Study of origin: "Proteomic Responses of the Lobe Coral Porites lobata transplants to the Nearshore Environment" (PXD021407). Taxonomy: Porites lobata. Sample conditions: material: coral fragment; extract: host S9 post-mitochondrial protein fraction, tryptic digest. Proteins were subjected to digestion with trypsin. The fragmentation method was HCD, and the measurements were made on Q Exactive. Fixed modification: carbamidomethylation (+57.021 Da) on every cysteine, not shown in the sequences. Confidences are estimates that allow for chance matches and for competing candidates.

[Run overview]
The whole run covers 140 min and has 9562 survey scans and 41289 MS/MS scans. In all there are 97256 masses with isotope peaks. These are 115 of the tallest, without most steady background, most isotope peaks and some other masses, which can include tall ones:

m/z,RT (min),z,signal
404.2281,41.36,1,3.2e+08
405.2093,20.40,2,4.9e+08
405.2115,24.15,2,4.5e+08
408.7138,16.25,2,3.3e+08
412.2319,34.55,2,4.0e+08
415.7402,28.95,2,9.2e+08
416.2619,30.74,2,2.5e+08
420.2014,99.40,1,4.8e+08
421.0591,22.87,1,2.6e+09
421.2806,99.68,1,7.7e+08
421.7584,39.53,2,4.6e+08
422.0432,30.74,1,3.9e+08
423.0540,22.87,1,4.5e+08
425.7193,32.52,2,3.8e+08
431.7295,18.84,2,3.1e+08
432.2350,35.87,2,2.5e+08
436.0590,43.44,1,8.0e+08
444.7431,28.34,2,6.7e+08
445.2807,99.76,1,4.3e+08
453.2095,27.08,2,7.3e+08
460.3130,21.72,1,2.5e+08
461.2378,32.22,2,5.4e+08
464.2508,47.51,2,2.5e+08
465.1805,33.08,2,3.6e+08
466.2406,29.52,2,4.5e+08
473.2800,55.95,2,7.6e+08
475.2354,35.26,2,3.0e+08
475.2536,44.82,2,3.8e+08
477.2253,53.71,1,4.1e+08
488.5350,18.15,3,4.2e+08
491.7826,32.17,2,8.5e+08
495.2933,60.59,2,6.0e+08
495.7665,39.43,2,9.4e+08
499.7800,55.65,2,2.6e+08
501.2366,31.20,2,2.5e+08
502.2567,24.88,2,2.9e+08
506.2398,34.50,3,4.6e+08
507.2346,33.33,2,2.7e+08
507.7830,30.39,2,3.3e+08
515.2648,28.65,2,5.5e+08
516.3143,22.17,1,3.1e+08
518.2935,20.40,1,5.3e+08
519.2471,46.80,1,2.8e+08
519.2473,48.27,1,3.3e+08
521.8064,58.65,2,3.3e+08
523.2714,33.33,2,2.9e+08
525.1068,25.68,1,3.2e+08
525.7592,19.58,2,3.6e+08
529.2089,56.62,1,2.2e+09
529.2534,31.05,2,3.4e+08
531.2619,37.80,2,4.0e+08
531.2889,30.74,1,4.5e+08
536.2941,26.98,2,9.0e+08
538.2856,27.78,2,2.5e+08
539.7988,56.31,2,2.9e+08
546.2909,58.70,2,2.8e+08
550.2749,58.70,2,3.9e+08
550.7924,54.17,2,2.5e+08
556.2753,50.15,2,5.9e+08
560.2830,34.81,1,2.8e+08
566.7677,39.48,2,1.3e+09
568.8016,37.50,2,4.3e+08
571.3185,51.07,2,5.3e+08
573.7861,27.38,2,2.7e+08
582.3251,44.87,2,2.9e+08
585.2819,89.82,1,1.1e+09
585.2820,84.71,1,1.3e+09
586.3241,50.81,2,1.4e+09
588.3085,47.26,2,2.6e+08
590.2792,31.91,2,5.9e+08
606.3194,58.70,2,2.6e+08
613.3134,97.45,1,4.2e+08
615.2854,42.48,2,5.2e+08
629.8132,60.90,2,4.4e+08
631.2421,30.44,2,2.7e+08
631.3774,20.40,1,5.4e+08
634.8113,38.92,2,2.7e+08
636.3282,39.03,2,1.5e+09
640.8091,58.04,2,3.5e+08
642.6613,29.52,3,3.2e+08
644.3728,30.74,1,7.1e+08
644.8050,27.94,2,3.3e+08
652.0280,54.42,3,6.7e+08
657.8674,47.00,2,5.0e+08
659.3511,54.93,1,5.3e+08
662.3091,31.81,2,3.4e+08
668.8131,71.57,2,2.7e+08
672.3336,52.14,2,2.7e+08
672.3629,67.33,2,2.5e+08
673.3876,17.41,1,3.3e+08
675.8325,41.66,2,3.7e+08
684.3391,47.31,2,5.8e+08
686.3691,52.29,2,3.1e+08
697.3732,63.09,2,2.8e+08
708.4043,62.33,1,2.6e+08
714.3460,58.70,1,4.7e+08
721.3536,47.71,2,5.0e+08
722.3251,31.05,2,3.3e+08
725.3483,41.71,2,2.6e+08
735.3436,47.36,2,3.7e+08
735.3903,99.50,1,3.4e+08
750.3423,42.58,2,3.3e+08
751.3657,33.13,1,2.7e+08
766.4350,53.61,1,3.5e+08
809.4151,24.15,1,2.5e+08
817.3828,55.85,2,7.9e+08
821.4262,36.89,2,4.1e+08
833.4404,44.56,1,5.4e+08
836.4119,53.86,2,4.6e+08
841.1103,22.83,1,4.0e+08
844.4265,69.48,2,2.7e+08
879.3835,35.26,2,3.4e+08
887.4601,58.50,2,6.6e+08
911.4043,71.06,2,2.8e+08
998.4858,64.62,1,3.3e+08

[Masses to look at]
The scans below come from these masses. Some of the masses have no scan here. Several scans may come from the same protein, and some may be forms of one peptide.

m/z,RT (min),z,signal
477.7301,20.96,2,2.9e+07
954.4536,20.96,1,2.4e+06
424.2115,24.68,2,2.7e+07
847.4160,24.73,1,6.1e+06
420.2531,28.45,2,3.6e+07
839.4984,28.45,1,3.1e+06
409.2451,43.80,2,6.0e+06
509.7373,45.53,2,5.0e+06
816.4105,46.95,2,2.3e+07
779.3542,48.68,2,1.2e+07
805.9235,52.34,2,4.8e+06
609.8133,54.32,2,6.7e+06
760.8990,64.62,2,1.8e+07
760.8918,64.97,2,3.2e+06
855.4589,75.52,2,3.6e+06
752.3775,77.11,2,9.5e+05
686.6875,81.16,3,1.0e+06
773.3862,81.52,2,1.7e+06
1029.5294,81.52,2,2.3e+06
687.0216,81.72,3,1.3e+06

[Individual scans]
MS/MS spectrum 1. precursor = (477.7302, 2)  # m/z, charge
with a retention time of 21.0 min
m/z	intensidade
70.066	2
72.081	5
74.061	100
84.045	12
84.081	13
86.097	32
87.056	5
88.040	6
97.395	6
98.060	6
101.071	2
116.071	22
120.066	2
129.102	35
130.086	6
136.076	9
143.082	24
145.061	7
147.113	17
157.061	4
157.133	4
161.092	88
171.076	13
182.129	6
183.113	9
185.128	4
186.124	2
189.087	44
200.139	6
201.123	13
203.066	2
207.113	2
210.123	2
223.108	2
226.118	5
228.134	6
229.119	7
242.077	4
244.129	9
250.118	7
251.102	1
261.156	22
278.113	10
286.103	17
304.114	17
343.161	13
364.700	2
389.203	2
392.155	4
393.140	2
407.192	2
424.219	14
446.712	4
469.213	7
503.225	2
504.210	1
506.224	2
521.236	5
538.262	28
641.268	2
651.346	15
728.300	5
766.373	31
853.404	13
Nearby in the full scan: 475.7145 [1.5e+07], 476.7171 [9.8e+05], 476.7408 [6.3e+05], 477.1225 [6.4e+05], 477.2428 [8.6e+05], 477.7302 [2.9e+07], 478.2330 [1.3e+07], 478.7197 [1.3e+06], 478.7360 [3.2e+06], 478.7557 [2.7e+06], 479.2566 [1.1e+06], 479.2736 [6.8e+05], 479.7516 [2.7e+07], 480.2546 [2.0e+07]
Peptide: TSDINYNK, probability 99%
Protein: Aminopeptidase (PLOB_00022238, A0ABN8NND9)
Annotated peaks: a1 (74.061); a2 (161.092); b2 (189.087); y1-H2O (129.102); immonium L/I (86.097); y6 (766.373); y4 (538.262); y2 (261.156); b3-H2O (286.103); y1 (147.113); b3 (304.114); y5 (651.346); y3 (424.219); int DIN (343.161); b2-H2O (171.076); immonium K-NH3 (84.081); y7 (853.404); int DI-CO (201.123); int NY (278.113); immonium Y (136.076); y2-NH3 (244.129); int NY-CO (250.118); prec-NH3^2 (469.213); int DI (229.119); int IN-CO (200.139); y1-NH3 (130.086); immonium D (88.040); int IN (228.134); immonium N (87.056); y4-NH3 (521.236); int NYN (392.155); int DINY (506.224); y3-NH3 (407.192); int SD (203.066)

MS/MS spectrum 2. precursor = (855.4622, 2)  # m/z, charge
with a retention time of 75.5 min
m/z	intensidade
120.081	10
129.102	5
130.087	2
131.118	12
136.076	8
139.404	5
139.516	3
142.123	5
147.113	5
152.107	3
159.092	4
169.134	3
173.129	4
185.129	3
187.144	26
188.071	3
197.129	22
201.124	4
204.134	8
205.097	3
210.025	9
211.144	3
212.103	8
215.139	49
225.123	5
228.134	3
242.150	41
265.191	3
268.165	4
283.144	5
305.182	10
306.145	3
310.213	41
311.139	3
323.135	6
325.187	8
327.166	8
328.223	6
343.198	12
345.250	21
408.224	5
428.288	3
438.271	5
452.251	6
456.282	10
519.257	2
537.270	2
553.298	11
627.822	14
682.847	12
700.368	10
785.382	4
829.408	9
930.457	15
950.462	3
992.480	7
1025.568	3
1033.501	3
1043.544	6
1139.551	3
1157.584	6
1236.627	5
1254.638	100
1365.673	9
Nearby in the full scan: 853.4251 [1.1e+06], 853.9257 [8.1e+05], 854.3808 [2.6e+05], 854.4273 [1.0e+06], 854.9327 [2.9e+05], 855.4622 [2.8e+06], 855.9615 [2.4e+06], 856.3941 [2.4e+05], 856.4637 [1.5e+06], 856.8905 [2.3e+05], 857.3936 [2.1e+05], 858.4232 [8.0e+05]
Peptide: LTLQPNLTEFTFTGK, probability 99%
Protein: Aminopeptidase (PLOB_00022238, A0ABN8NND9)
Annotated peaks: y11 (1254.638); b2 (215.139); int LQ (242.150); b3-H2O (310.213); a2 (187.144); b2-H2O (197.129); y8 (930.457); y11^2 (627.822); int TLQ (343.198); y12-H2O^2 (682.847); y5 (553.298); immonium F (120.081); y6 (700.368); y3 (305.182); b4 (456.282); y12-NH3 (1365.673); y7 (829.408); int PN (212.103); int PNL (325.187); y2 (204.134); y4 (452.251); b3 (328.223); y9 (1043.544); y10 (1157.584); y1 (147.113); y1-H2O (129.102); b4-H2O (438.271); y11-H2O (1236.627); int FTG (306.145); int NL (228.134); a4 (428.288); y1-NH3 (130.087)

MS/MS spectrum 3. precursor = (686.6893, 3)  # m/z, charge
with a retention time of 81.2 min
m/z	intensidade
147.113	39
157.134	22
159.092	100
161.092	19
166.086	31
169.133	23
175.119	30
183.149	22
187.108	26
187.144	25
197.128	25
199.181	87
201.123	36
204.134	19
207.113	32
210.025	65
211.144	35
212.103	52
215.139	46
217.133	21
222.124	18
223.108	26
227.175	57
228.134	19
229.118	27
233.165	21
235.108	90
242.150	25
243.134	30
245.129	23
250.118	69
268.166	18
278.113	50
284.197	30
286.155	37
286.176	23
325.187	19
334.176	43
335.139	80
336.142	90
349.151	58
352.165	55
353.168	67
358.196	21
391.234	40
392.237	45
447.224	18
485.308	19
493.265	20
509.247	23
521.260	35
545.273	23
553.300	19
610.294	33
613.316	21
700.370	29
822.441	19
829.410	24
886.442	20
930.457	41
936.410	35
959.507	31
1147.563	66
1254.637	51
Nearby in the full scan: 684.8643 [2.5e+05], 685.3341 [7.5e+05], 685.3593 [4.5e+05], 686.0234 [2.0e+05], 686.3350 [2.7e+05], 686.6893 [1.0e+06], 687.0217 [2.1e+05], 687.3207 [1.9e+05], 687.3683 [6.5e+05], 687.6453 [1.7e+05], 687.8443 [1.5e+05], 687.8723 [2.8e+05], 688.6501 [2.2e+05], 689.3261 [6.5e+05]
Compared with scan 2, the neutral mass is about 348.14 Da heavier. Recurring here: scan 2's y1, y2, y5, y6, y7, y8 and y11.
Peptide: NYALTLQPNLTEFTFTGK, probability 99%
Protein: Aminopeptidase (PLOB_00022238, A0ABN8NND9)
Annotated peaks: a2 (250.118); b3 (349.151); y11 (1254.637); b2 (278.113); y8 (930.457); y1 (147.113); y6 (700.370); y2-NH3 (187.108); y7 (829.410); b5-H2O (545.273); y2 (204.134); y5 (553.300)

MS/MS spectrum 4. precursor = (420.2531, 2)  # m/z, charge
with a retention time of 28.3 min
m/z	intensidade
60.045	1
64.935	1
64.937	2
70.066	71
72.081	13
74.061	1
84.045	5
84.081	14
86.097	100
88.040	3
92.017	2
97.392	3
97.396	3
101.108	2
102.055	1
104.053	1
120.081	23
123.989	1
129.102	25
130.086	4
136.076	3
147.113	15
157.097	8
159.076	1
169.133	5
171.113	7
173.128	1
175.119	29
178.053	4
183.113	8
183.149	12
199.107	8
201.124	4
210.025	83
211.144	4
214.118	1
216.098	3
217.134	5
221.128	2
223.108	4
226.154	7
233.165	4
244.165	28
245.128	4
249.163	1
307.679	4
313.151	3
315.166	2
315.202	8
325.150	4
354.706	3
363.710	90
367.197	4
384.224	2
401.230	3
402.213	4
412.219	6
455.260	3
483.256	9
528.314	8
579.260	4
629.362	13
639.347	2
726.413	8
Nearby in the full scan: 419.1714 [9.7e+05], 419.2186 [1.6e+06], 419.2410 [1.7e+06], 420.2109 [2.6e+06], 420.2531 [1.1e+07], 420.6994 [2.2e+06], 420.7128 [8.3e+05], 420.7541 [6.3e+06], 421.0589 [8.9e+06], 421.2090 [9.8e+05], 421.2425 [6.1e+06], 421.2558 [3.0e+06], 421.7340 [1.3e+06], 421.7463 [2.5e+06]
Peptide: LPTNVAPK, probability 98%
Protein: Aminopeptidase (PLOB_00022238, A0ABN8NND9)
Annotated peaks: immonium L/I (86.097); y7^2 (363.710); immonium P (70.066); y2 (244.165); y1-H2O (129.102); y1 (147.113); immonium K-NH3 (84.081); immonium V (72.081); y6 (629.362); a2 (183.149); int PTNVA (483.256); y5 (528.314); y7 (726.413); int PT (199.107); y3 (315.202); y2-H2O (226.154); int VA (171.113); int PTNV (412.219); b2 (211.144); y1-NH3 (130.086); int PTN (313.151); y7-H2O^2 (354.706); int TN (216.098); immonium K (101.108); int TNV (315.166); immonium T (74.061); int NV (214.118)

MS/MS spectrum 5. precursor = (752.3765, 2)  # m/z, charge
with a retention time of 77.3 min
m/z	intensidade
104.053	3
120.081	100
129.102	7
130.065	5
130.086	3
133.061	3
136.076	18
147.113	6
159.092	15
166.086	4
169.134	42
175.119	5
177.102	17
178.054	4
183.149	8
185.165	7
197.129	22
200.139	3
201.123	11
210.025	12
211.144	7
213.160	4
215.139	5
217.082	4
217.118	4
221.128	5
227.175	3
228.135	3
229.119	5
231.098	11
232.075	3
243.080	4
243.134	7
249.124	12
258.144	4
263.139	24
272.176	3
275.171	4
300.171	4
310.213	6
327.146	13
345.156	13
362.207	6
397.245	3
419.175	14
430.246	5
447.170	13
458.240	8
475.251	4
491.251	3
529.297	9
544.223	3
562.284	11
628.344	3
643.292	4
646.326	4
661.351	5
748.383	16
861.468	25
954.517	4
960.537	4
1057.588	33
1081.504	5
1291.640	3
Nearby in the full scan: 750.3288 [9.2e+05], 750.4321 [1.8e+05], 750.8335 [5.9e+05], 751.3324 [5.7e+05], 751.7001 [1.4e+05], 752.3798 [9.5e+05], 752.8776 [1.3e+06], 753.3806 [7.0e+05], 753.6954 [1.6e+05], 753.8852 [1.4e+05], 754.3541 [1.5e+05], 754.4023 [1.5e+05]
Peptide: (pyro)-QMGFPVLSVSAEQK, probability 99%
Protein: Aminopeptidase (PLOB_00022238, A0ABN8NND9)
Annotated peaks: immonium F (120.081); int PV-CO (169.134); y10 (1057.588); y8 (861.468); int PV (197.129); y7 (748.383); a4 (419.175); b4 (447.170); int LS (201.123); y5 (562.284); y10^2 (529.297); int VL-CO (185.165); y1-H2O (129.102); int PVL (310.213); y1 (147.113); y6 (661.351); int VL (213.160); y2-NH3 (258.144); b6 (643.292); b2 (243.080); y4 (475.251); y9 (960.537); y2 (275.171); immonium M (104.053); y1-NH3 (130.086); b5 (544.223); int PVLS (397.245)

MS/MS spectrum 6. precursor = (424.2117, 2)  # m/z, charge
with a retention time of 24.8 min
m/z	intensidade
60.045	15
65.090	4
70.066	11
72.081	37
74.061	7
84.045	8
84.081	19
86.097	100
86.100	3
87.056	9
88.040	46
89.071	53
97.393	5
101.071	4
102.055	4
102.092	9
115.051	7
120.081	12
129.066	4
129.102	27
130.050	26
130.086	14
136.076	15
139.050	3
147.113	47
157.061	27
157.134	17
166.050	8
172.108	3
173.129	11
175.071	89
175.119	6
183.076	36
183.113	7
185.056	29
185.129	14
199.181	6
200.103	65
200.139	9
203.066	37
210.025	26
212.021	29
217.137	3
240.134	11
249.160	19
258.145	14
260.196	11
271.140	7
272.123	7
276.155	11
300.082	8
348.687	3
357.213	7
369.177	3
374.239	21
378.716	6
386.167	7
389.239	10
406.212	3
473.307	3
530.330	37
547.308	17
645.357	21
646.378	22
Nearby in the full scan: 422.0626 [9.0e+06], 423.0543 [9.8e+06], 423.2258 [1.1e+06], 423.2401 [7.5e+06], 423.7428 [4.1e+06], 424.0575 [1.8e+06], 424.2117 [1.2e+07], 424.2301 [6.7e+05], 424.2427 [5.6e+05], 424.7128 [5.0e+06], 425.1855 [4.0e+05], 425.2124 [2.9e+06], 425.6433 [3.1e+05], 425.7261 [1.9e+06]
Peptide: DSDGVNIK, probability 99%
Protein: Aminopeptidase (PLOB_00022238, A0ABN8NND9)
Annotated peaks: immonium L/I (86.097); a2 (175.071); y1 (147.113); a1 (88.040); y5 (530.330); immonium V (72.081); b2 (203.066); b2-H2O (185.056); y1-H2O (129.102); y3 (374.239); y6 (645.357); immonium K-NH3 (84.081); immonium S (60.045); y1-NH3 (130.086); y2 (260.196); immonium N (87.056); b3-H2O (300.082); int GVN (271.140); int DGV (272.123); int DGVN (386.167); y3-NH3 (357.213); y4 (473.307)

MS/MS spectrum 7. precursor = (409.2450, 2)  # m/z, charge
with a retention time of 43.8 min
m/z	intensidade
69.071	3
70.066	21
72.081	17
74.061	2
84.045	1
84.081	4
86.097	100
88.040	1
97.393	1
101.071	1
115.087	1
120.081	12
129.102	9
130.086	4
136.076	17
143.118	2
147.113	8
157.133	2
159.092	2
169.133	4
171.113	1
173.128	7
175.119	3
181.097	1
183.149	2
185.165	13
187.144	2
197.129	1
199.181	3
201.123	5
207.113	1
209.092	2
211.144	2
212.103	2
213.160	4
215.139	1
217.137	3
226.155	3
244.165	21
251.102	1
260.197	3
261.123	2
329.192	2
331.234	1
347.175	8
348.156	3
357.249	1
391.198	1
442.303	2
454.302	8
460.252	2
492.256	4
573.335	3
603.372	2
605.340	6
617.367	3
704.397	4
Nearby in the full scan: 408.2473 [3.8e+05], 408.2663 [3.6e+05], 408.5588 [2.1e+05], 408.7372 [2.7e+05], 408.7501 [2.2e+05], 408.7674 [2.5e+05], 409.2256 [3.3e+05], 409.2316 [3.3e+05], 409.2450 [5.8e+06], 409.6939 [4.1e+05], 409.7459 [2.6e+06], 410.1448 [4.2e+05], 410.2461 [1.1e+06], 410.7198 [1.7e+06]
Peptide: ISYPLPK, probability 95%
Protein: Aminopeptidase (PLOB_00022238, A0ABN8NND9)
Annotated peaks: immonium L/I (86.097); immonium P (70.066); y2 (244.165); immonium Y (136.076); y1-H2O (129.102); y4 (454.302); y1 (147.113); a2 (173.128); b2 (201.123); y6 (704.397); y1-NH3 (130.086); immonium K-NH3 (84.081); y2-H2O (226.155); y5 (617.367); int SYP (348.156); int PL-CO (183.149); int PL (211.144); int YP (261.123); y3 (357.249); int SY (251.102)

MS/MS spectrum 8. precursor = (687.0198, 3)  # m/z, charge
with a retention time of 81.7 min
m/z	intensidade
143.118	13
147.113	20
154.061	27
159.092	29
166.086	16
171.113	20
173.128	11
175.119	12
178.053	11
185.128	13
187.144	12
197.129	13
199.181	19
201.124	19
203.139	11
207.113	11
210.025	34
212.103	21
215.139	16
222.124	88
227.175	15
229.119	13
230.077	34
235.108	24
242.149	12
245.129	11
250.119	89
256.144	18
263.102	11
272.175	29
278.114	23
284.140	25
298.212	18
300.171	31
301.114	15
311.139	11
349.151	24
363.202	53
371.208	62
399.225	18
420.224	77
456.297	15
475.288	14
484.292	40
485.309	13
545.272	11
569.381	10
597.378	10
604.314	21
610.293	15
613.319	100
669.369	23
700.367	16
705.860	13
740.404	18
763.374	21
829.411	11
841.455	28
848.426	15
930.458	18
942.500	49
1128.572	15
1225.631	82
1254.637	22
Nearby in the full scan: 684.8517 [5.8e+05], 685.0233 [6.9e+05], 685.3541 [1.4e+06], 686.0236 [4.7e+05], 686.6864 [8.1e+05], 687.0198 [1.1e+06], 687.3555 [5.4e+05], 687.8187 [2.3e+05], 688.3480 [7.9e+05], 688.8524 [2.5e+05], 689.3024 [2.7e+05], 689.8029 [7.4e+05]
Against scan 3, this peptide measures about 0.99 Da heavier. The peaks in common include that scan's b2, b3, y1, y6, y7, y8 and y11.
Peptide: NYALTLQ(deam)PNLTEFTFTGK, probability 50%; alternatively NYALTLQPNLTEFTFTGK selected as M+1, probability 20%; alternatively NYALTLQPN(deam)LTEFTFTGK, probability 5%
Protein: Aminopeptidase (PLOB_00022238, A0ABN8NND9), if the peptide is right
Annotated peaks, taking the likeliest candidate: a2 (250.119); b3 (349.151); b2 (278.114); y11 (1254.637); y1 (147.113); y8 (930.458); y6 (700.367); b5-H2O (545.272); y7 (829.411)

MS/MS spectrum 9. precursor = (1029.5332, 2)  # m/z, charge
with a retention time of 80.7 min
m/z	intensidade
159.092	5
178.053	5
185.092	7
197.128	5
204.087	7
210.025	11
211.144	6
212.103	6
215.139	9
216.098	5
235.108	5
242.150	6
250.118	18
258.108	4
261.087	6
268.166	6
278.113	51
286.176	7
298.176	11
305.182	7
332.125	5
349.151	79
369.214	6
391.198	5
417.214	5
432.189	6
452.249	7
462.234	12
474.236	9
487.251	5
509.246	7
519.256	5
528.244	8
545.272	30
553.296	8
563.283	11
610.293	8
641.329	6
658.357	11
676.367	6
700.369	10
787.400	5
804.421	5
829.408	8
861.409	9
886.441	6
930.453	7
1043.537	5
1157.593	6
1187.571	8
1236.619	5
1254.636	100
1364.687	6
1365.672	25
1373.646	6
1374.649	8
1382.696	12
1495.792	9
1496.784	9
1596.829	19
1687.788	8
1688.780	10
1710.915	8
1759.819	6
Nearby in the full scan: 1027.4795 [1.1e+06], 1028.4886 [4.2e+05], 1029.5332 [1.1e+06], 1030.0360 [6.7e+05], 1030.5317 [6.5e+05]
Same neutral mass as scan 3, at another charge and at about the same time. The peaks in common include that scan's b2, b3, y5, y6, y7, y8 and y11.
Peptide: NYALTLQPNLTEFTFTGK, probability 99%
Protein: Aminopeptidase (PLOB_00022238, A0ABN8NND9)
Annotated peaks: y11 (1254.636); b3 (349.151); b2 (278.113); b5-H2O (545.272); y12-NH3 (1365.672); y14 (1596.829); a2 (250.118); y12 (1382.696); b4 (462.234); b5 (563.283); b6-H2O (658.357); y6 (700.369); y13 13C (1496.784); y13 (1495.792); int LT (215.139); y5 (553.296); y7 (829.408); y4 (452.249); y8 (930.453); int ALT (286.176); y3 (305.182); y10 (1157.593); int PN (212.103); b6 (676.367); int ALT-H2O (268.166); y12-H2O (1364.687); int LQ (242.150); b2-NH3 (261.087); int YA (235.108); y11-H2O (1236.619); int LT-H2O (197.128); b7-NH3 (787.400); b7 (804.421); b3-NH3 (332.125); y9 (1043.537)

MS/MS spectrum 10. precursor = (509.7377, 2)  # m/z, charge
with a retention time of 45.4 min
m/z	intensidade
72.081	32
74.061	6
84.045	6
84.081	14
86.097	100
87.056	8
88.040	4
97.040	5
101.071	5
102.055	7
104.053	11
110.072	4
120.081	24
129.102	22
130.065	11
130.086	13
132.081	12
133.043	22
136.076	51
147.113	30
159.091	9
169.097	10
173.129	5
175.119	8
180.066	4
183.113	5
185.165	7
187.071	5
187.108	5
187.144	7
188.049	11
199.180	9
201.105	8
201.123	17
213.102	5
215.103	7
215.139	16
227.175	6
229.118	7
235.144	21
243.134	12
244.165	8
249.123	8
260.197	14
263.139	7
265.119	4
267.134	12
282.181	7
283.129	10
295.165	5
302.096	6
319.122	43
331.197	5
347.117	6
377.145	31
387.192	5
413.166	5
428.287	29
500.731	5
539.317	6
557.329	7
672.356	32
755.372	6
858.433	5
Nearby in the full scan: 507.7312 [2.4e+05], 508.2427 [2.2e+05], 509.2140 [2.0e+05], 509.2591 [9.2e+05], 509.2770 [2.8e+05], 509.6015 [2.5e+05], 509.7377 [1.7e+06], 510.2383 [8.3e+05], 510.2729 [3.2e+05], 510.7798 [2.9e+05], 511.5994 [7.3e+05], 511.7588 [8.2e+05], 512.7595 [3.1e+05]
Peptide: CWDEPALK, probability 99%
Protein: Aminopeptidase (PLOB_00022238, A0ABN8NND9)
Annotated peaks: immonium L/I (86.097); a2 (319.122); y6 (672.356); y1 (147.113); y4 (428.287); a1 (133.043); y1-H2O (129.102); y2 (260.197); immonium K-NH3 (84.081); y1-NH3 (130.086); immonium W (159.091); immonium E (102.055); y5 (557.329); int PAL (282.181); y5-H2O (539.317); b2 (347.117); immonium E-H2O (84.045); int DEPA (413.166); prec-H2O^2 (500.731); y7 (858.433); immonium D (88.040)

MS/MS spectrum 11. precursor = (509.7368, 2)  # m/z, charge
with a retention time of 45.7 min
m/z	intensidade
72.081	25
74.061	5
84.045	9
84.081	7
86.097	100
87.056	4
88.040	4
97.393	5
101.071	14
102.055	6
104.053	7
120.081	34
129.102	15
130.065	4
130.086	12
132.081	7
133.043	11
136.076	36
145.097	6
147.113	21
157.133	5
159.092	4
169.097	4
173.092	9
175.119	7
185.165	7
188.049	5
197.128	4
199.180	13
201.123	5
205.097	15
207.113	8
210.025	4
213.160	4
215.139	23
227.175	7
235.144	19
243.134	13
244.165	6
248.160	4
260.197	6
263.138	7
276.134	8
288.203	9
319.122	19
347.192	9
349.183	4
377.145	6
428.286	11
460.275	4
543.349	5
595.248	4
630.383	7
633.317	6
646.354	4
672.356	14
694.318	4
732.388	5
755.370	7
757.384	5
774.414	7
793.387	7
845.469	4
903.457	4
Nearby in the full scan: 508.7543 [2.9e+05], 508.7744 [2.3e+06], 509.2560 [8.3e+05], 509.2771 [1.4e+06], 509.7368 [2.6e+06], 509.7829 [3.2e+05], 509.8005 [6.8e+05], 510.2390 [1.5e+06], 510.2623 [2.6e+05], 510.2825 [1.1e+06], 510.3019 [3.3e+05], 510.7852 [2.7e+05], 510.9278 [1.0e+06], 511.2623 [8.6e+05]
Same precursor as scan 10 and at about the same time. Recurring here: that scan's y1, y2, y4 and y6.
Peptide: CWDEPALK, probability 70%
Protein: Aminopeptidase (PLOB_00022238, A0ABN8NND9), if the peptide is right
Annotated peaks: immonium L/I (86.097); y1 (147.113); a2 (319.122); y1-H2O (129.102); y6 (672.356); y1-NH3 (130.086); a1 (133.043); y4 (428.286); immonium E-H2O (84.045); immonium K-NH3 (84.081); immonium E (102.055); y2 (260.197); immonium D (88.040); immonium W (159.092)

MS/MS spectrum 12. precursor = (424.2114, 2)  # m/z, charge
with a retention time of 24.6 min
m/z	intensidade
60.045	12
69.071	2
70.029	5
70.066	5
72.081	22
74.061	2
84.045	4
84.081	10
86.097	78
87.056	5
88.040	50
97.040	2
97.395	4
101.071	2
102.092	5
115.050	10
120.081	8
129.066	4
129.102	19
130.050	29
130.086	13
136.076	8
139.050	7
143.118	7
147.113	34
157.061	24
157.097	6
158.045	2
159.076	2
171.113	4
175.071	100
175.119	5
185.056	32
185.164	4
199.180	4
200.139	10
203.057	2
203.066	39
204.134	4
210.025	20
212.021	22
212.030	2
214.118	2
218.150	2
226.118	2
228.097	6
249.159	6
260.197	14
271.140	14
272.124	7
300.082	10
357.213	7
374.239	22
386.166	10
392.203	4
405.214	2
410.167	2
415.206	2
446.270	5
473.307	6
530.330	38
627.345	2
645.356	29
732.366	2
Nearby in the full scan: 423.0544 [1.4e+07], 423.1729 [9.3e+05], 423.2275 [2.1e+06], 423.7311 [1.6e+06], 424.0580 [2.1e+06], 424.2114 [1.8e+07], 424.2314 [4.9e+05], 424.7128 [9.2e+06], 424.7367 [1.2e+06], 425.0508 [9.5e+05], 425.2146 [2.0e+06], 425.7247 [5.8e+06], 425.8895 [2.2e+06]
The same precursor as scan 6 and at about the same time. Recurring here: that scan's b2, y1, y2, y3, y4, y5 and y6.
Peptide: DSDGVNIK, probability 99%
Protein: Aminopeptidase (PLOB_00022238, A0ABN8NND9)
Annotated peaks: a2 (175.071); immonium L/I (86.097); a1 (88.040); b2 (203.066); y5 (530.330); y1 (147.113); b2-H2O (185.056); y6 (645.356); immonium V (72.081); y3 (374.239); y1-H2O (129.102); int GVN (271.140); y2 (260.197); y1-NH3 (130.086); immonium S (60.045); int DGVN (386.166); immonium K-NH3 (84.081); b3-H2O (300.082); y3-NH3 (357.213); int DGV (272.124); int GV (157.097); y4 (473.307); immonium N (87.056); y6-H2O (627.345); prec-H2O^2 (415.206); int VN (214.118)

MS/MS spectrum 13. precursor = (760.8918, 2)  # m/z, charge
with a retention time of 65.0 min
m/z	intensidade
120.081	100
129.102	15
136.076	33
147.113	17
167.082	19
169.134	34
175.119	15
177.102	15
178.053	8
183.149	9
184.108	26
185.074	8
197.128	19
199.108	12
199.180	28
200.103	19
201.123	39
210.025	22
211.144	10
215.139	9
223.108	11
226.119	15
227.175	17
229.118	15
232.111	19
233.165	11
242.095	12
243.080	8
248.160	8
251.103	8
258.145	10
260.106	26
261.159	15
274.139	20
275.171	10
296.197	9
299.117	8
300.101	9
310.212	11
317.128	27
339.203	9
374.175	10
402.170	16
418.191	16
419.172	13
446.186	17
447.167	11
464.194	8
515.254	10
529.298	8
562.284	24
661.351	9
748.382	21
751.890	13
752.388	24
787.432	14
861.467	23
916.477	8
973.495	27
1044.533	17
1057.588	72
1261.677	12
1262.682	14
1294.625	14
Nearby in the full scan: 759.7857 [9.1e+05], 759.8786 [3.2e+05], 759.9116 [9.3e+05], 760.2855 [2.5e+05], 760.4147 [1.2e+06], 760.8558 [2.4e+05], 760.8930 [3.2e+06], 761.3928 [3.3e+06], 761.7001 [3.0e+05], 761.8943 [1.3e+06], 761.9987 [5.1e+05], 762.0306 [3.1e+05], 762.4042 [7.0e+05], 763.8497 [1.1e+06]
Relative to scan 5, this peptide measures about 17.03 Da heavier. Recurring here: that scan's y1, y2, y5, y6, y7, y8, y10 and y10^2. Shifted by that mass: that scan's b2 to 260.106, b4 to 464.194.
Peptide: QMGFPVLSVSAEQK, probability 99%
Protein: Aminopeptidase (PLOB_00022238, A0ABN8NND9)
Annotated peaks: immonium F (120.081); y10 (1057.588); int LS (201.123); int PV-CO (169.134); b3 (317.128); b2 (260.106); y5 (562.284); prec-H2O^2 13C (752.388); y8 (861.467); y7 (748.382); int SVS (274.139); int PV (197.128); a2 (232.111); y1 (147.113); b4-H2O (446.186); y1-H2O (129.102); y12 13C (1262.682); prec-H2O^2 (751.890); y12 (1261.677); b2-H2O (242.095); b4-NH3 (447.167); int PVL (310.212); y2-NH3 (258.145); y2 (275.171); y6 (661.351); b3-NH3 (300.101); b3-H2O (299.117); y10^2 (529.298); b2-NH3 (243.080); b4 (464.194)

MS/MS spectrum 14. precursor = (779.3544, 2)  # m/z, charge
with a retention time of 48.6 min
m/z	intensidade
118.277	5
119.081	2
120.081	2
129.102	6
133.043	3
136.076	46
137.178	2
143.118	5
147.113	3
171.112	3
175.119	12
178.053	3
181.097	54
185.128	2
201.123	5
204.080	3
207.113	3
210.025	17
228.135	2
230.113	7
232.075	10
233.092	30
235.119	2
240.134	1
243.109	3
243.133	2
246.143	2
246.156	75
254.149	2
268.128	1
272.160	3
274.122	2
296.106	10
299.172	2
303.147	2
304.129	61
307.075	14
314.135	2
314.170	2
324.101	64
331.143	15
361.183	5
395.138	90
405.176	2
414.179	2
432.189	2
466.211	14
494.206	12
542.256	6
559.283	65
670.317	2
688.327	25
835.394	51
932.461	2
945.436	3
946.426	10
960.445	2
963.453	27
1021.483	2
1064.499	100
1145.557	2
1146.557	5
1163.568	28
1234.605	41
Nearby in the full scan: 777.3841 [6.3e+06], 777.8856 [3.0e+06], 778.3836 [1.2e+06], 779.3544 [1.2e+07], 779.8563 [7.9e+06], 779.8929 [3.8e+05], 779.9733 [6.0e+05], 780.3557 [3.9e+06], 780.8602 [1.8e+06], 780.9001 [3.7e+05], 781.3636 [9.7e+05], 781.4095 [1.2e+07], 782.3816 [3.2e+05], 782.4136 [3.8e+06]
Peptide: YCAVTQFEPTDAR, probability 99%
Protein: Aminopeptidase (PLOB_00022238, A0ABN8NND9)
Annotated peaks: y9 (1064.499); b3 (395.138); y2 (246.156); y5 (559.283); b2 (324.101); y7 (835.394); immonium Y (136.076); y11 (1234.605); y10 (1163.568); y8 (963.453); y6 (688.327); int CAV (331.143); a4 (466.211); b4 (494.206); y1 (175.119); a2 (296.106); int CA (232.075); y8-NH3 (946.426); int TQ (230.113); y5-NH3 (542.256); int AV-CO (143.118); int VT (201.123); y3 (361.183); immonium C(cam) (133.043); int AV (171.112); int CA-CO (204.080); y8-H2O (945.436); int AVT (272.160); immonium F (120.081); y10-H2O (1145.557); int QFE (405.176); int CAVT (432.189); y6-H2O (670.317); int PTD (314.135); int AVT-H2O (254.149)

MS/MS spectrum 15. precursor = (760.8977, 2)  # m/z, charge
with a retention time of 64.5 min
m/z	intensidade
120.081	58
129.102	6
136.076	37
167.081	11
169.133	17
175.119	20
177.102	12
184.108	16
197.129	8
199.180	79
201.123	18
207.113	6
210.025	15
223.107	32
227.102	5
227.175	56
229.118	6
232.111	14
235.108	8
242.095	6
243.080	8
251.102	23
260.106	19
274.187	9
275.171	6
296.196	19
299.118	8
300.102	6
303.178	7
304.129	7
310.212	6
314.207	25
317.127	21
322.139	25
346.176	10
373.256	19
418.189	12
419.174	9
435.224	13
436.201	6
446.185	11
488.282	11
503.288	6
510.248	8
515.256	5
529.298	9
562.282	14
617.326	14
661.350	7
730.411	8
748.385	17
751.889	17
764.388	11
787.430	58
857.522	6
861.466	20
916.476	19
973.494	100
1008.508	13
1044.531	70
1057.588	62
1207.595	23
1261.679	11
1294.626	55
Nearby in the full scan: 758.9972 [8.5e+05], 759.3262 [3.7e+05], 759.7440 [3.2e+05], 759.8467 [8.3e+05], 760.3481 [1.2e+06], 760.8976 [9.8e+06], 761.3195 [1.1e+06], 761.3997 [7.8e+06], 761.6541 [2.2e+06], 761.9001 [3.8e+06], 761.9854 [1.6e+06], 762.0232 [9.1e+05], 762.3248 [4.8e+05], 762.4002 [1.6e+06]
Same precursor as scan 13 and at about the same time. Shared peaks include that scan's y2, y5, y6, y7, y8, y10, y10^2 and y12.
Peptide: QMGFPVLSVSAEQK, probability 90%
Protein: Aminopeptidase (PLOB_00022238, A0ABN8NND9)
Annotated peaks: y10 (1057.588); immonium F (120.081); b3 (317.127); y8 (861.466); b2 (260.106); y7 (748.385); prec-H2O^2 (751.889); a2 (232.111); y5 (562.282); y12 (1261.679); b4-H2O (446.185); y10^2 (529.298); b3-H2O (299.118); b2-NH3 (243.080); y6 (661.350); int PVL (310.212); b2-H2O (242.095); y2 (275.171); y1-H2O (129.102); b3-NH3 (300.102)

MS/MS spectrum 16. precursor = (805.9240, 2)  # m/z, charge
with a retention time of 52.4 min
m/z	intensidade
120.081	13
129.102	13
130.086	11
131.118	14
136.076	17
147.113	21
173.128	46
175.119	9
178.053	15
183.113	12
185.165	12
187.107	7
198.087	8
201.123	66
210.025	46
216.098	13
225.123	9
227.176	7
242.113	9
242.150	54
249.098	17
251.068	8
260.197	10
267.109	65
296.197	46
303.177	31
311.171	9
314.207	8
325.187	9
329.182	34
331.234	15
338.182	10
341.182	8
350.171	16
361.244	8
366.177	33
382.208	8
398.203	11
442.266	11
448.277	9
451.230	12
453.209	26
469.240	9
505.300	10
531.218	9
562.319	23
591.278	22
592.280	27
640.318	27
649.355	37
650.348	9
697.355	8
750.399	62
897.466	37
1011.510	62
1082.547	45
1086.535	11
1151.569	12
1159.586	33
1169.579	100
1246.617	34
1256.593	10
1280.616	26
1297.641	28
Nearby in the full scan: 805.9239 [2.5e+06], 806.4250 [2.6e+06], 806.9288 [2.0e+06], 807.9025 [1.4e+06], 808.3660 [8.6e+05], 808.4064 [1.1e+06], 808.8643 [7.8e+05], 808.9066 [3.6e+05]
Peptide: ISIQSANFTSGGSTLK, probability 99%
Protein: Aminopeptidase (PLOB_00022238, A0ABN8NND9)
Annotated peaks: y12 (1169.579); b2 (201.123); y10 (1011.510); y8 (750.399); int IQ (242.150); b3-H2O (296.197); a2 (173.128); y11 (1082.547); y9 (897.466); y7 (649.355); int SIQ (329.182); y13 (1297.641); y13-H2O^2 (640.318); y13-NH3 (1280.616); y6 (562.319); y1 (147.113); y1-H2O (129.102); immonium F (120.081); int QS (216.098); b2-H2O (183.113); y12-H2O (1151.569); b4 (442.266); y1-NH3 (130.086); y5 (505.300); y2 (260.197); int SIQ-H2O (311.171); y4 (448.277); b7-NH3 (697.355); b3 (314.207); y3 (361.244); int QS-H2O (198.087)

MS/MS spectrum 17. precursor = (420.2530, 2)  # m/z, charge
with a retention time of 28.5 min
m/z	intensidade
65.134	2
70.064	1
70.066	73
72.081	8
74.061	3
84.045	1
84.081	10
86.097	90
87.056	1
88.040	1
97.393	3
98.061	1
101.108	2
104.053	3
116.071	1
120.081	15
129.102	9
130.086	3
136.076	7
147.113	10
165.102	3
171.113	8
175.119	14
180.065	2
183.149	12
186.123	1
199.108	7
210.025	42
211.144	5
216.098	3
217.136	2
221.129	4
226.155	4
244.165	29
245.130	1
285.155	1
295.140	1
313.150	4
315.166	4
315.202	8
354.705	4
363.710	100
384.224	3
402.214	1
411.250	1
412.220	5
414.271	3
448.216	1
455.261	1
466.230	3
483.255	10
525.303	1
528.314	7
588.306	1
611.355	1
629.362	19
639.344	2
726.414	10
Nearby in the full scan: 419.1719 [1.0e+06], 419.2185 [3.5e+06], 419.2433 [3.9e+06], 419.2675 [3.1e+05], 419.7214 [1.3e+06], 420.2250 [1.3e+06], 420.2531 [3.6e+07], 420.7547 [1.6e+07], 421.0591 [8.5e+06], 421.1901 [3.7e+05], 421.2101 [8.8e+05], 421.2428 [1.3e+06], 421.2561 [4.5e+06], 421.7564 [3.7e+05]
Same precursor as scan 4 and at about the same time. Shared peaks include scan 4's b2, y1, y2, y3, y5, y6, y7 and y7^2.
Peptide: LPTNVAPK, probability 99%
Protein: Aminopeptidase (PLOB_00022238, A0ABN8NND9)
Annotated peaks: y7^2 (363.710); immonium L/I (86.097); immonium P (70.066); y2 (244.165); y6 (629.362); a2 (183.149); immonium K-NH3 (84.081); int PTNVA (483.255); y1 (147.113); y7 (726.414); y1-H2O (129.102); y3 (315.202); immonium V (72.081); int VA (171.113); y5 (528.314); int PT (199.108); b2 (211.144); int PTNV (412.220); y2-H2O (226.155); int PTN (313.150); int TNV (315.166); y7-H2O^2 (354.705); y1-NH3 (130.086); int TN (216.098); immonium T (74.061); y4 (414.271); immonium K (101.108); int NVA (285.155); int PTN-H2O (295.140); y6-H2O (611.355); prec-H2O^2 (411.250); b5 (525.303); immonium N (87.056)

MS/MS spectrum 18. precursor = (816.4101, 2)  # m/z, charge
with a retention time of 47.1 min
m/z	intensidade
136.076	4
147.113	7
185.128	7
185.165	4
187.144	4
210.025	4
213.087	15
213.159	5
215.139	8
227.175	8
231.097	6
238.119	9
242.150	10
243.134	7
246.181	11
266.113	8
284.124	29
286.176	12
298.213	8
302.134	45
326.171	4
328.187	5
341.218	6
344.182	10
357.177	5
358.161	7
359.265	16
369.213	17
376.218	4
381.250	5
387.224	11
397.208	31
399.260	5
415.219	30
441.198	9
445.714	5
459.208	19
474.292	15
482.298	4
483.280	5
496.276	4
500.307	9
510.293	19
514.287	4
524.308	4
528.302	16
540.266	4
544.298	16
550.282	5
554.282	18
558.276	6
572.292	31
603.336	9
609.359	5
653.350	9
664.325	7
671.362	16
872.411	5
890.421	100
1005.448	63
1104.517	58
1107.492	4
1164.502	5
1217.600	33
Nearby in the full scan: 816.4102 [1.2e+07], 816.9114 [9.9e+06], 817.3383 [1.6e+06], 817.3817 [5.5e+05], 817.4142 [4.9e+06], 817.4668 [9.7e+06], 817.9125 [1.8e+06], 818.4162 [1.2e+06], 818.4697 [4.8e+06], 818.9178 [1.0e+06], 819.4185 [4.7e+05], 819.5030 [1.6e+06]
Peptide: ETALLVDPENSSSAAK, probability 99%
Protein: Aminopeptidase (PLOB_00022238, A0ABN8NND9)
Annotated peaks: y9 (890.421); y10 (1005.448); y11 (1104.517); b3 (302.134); y12 (1217.600); b4-H2O (397.208); b4 (415.219); b3-H2O (284.124); b5-H2O (510.293); b5 (528.302); b2-H2O (213.087); int TAL (286.176); a4 (387.224); a5 (500.307); int VDPE (441.198); int LL (227.175); int ALL (298.213); y1 (147.113); int AL (185.128); y7 (664.325); b2 (231.097); int TALL (399.260); int LV (213.159); b6-H2O (609.359); int LVD (328.187); y9-H2O (872.411); y6 (550.282); y9^2 (445.714); int LV-CO (185.165); y4 (376.218)

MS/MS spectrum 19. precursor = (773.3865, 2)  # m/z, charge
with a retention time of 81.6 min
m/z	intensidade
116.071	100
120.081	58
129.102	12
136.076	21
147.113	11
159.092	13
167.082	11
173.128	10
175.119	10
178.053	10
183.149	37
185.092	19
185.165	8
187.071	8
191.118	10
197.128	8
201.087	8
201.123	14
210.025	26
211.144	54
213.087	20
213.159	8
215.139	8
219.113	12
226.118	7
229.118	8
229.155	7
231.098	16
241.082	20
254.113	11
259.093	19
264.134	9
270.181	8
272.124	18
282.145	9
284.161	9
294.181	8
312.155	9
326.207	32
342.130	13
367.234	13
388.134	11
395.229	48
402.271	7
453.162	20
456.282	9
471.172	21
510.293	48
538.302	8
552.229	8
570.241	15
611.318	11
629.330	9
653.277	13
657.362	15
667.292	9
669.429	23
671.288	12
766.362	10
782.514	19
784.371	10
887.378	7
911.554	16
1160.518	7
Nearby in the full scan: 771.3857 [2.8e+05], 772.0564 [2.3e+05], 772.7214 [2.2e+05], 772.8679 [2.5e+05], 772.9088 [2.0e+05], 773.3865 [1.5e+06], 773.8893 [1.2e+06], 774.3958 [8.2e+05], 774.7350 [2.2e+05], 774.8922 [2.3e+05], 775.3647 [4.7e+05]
Peptide: EEETVTISFPSPLP, probability 99%
Protein: Aminopeptidase (PLOB_00022238, A0ABN8NND9)
Annotated peaks: y1 (116.071); immonium F (120.081); y2-H2O (211.144); y4-H2O (395.229); y5 (510.293); y3 (326.207); b4-H2O (471.172); b2-H2O (241.082); b2 (259.093); int PS (185.092); a2 (231.098); y6 (657.362); b5-H2O (570.241); int TV (201.123); b6-H2O (671.288); b3 (388.134); int PS-H2O (167.082); int TV-CO (173.128); b7-H2O (784.371); int PSP (282.145); int PSP-H2O (264.134); int TI-H2O (197.128); int TI (215.139); y2 (229.155)

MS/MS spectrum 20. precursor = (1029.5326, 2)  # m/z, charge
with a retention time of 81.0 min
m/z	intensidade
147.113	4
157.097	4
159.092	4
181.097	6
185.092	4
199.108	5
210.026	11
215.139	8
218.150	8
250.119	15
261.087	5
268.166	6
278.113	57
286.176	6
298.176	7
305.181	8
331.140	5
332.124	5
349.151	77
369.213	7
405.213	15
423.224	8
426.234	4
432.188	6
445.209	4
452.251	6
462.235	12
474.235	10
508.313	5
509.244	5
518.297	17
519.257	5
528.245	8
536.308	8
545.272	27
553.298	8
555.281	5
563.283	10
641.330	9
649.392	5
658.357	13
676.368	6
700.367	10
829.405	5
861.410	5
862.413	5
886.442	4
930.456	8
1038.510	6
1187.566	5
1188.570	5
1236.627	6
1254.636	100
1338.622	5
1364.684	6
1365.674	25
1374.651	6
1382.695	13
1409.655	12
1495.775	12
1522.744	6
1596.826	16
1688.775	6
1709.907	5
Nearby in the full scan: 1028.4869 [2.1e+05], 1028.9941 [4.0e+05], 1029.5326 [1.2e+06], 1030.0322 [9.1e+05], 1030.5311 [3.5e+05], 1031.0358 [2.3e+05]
The same precursor as scan 9 and at about the same time. The peaks in common include scan 9's y5, y6, y7, y8, y11, y12, y13 and y14.
Peptide: NYALTLQPNLTEFTFTGK, probability 99%
Protein: Aminopeptidase (PLOB_00022238, A0ABN8NND9)
Annotated peaks: y11 (1254.636); b3 (349.151); b2 (278.113); b5-H2O (545.272); y12-NH3 (1365.674); y14 (1596.826); a2 (250.119); y12 (1382.695); b6-H2O (658.357); y13 (1495.775); b4 (462.235); b5 (563.283); y6 (700.367); y5 (553.298); y3 (305.181); y8 (930.456); int LT (215.139); int ALT (286.176); int ALT-H2O (268.166); b6 (676.368); y4 (452.251); y11-H2O (1236.627); y12-H2O (1364.684); b3-NH3 (332.124); int PNLTE (555.281); y7 (829.405); y15 (1709.907); b3-H2O (331.140); b2-NH3 (261.087); b4-NH3 (445.209); y1 (147.113); int PNLT (426.234)

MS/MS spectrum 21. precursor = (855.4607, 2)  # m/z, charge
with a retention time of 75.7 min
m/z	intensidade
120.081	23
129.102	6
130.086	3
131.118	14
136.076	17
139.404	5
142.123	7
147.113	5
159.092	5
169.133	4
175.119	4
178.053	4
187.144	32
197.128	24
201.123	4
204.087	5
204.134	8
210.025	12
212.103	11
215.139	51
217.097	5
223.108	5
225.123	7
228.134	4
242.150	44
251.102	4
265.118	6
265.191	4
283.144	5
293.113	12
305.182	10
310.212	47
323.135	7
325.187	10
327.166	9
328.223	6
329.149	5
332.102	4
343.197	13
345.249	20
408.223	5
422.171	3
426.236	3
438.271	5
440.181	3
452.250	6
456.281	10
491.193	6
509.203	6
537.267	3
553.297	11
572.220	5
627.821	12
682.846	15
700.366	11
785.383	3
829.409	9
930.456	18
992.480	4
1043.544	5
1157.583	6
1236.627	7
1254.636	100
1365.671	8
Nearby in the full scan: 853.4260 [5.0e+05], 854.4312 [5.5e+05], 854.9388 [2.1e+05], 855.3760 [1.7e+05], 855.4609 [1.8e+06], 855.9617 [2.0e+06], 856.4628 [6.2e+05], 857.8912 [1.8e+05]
Same precursor as scan 2 and at about the same time. Shared peaks include scan 2's y5, y6, y7, y8, y9, y10, y11 and y11^2.
Peptide: LTLQPNLTEFTFTGK, probability 99%
Protein: Aminopeptidase (PLOB_00022238, A0ABN8NND9)
Annotated peaks: y11 (1254.636); b2 (215.139); b3-H2O (310.212); int LQ (242.150); a2 (187.144); b2-H2O (197.128); immonium F (120.081); y8 (930.456); y12-H2O^2 (682.846); int TLQ (343.197); y11^2 (627.821); y6 (700.366); y5 (553.297); int PN (212.103); int PNL (325.187); y3 (305.182); b4 (456.281); y7 (829.409); y12-NH3 (1365.671); y2 (204.134); y11-H2O (1236.627); y4 (452.250); y10 (1157.583); b3 (328.223); y1-H2O (129.102); y1 (147.113); y9 (1043.544); b4-H2O (438.271); int NL (228.134); y1-NH3 (130.086); int PNLT (426.236)

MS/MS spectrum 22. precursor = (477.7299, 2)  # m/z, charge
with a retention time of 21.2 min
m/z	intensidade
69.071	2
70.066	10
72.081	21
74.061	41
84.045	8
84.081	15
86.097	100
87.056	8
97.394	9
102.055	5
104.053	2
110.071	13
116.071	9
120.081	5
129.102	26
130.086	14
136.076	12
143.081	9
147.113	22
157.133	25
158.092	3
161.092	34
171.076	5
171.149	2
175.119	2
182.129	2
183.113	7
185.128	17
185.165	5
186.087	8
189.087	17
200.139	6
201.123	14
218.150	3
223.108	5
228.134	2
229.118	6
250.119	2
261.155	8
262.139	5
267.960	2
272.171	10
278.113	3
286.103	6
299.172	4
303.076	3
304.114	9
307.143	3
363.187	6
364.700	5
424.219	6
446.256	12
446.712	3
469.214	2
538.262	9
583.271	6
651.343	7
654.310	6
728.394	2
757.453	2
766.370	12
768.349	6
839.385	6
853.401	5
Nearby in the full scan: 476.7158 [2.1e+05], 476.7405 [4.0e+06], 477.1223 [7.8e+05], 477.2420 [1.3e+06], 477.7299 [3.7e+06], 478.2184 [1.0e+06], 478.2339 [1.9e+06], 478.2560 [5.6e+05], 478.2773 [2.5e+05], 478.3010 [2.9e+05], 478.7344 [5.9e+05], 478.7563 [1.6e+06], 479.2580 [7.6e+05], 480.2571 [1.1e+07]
The same precursor as scan 1 and at about the same time. The peaks in common include that scan's b3, y1, y2, y3, y4, y5, y6 and y7.
Peptide: TSDINYNK, probability 99%
Protein: Aminopeptidase (PLOB_00022238, A0ABN8NND9)
Annotated peaks: immonium L/I (86.097); a1 (74.061); a2 (161.092); y1-H2O (129.102); y1 (147.113); b2 (189.087); immonium K-NH3 (84.081); int DI-CO (201.123); y1-NH3 (130.086); immonium Y (136.076); y6 (766.370); y4 (538.262); b3 (304.114); y2 (261.155); immonium N (87.056); y5 (651.343); y3 (424.219); b3-H2O (286.103); int IN-CO (200.139); int DI (229.118); y7 (853.401); b2-H2O (171.076); int NY (278.113); prec-NH3^2 (469.214); int NY-CO (250.119); int IN (228.134)

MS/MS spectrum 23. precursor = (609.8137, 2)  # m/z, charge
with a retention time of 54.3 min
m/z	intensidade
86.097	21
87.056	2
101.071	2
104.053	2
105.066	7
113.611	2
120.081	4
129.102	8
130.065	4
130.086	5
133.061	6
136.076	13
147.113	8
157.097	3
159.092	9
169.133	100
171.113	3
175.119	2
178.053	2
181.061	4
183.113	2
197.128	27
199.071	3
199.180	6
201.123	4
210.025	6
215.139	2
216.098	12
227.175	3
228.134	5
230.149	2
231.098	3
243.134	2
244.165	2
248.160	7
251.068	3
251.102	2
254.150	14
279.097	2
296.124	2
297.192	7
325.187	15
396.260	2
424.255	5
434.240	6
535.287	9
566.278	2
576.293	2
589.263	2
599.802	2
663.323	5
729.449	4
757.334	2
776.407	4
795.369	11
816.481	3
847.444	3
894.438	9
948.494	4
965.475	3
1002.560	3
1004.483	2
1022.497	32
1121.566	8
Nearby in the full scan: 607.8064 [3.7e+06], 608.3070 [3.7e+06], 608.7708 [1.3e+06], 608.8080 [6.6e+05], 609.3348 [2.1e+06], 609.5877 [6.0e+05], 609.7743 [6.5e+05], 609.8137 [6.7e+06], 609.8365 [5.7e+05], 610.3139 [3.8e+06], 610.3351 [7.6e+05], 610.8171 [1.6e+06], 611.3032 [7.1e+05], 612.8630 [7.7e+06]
Peptide: PVGAVMETWTK, probability 99%
Protein: Aminopeptidase (PLOB_00022238, A0ABN8NND9)
Annotated peaks: a2 (169.133); y9 (1022.497); b2 (197.128); b4 (325.187); b3 (254.150); y6 (795.369); y4 (535.287); immonium W (159.092); y7 (894.438); y1 (147.113); y1-H2O (129.102); y10 (1121.566); y2 (248.160); a4 (297.192); y3 (434.240); b5 (424.255); int VGA (228.134); y1-NH3 (130.086); int AV (171.113); y8 (965.475); int VG (157.097); int ET (231.098); y9-H2O (1004.483); a5 (396.260); immonium M (104.053); y2-H2O (230.149)

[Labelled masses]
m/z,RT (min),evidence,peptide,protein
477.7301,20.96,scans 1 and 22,TSDINYNK,Aminopeptidase (A0ABN8NND9)
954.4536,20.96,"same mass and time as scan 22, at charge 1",TSDINYNK,Aminopeptidase (A0ABN8NND9)
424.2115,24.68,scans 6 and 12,DSDGVNIK,Aminopeptidase (A0ABN8NND9)
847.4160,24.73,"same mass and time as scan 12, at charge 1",DSDGVNIK,Aminopeptidase (A0ABN8NND9)
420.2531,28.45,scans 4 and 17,LPTNVAPK,Aminopeptidase (A0ABN8NND9)
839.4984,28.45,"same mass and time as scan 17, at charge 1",LPTNVAPK,Aminopeptidase (A0ABN8NND9)
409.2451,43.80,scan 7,ISYPLPK,Aminopeptidase (A0ABN8NND9)
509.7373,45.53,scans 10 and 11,CWDEPALK,Aminopeptidase (A0ABN8NND9)
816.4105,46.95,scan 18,ETALLVDPENSSSAAK,Aminopeptidase (A0ABN8NND9)
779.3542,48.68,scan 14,YCAVTQFEPTDAR,Aminopeptidase (A0ABN8NND9)
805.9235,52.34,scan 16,ISIQSANFTSGGSTLK,Aminopeptidase (A0ABN8NND9)
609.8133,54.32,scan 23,PVGAVMETWTK,Aminopeptidase (A0ABN8NND9)
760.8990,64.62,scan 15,QMGFPVLSVSAEQK,Aminopeptidase (A0ABN8NND9)
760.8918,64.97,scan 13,QMGFPVLSVSAEQK,Aminopeptidase (A0ABN8NND9)
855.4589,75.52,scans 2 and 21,LTLQPNLTEFTFTGK,Aminopeptidase (A0ABN8NND9)
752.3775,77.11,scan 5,(pyro)-QMGFPVLSVSAEQK,Aminopeptidase (A0ABN8NND9)
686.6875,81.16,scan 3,NYALTLQPNLTEFTFTGK,Aminopeptidase (A0ABN8NND9)
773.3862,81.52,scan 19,EEETVTISFPSPLP,Aminopeptidase (A0ABN8NND9)
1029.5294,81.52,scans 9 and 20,NYALTLQPNLTEFTFTGK,Aminopeptidase (A0ABN8NND9)
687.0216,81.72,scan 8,NYALTLQ(deam)PNLTEFTFTGK (uncertain),"Aminopeptidase (A0ABN8NND9), if the peptide is right"

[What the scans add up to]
- Scans 1, 2, 3, 4, 5, 6, 7, 9, 10, 12, 13, 14, 15, 16, 17, 18, 19, 20, 21, 22 and 23: 13 peptides of Aminopeptidase (PLOB_00022238, A0ABN8NND9). These scans cover residues 60-85, 106-143, 178-190, 195-202, 265-272, 303-309, 333-348 and 491-515 of its 914 residues. Scans 8 and 11 may belong here too.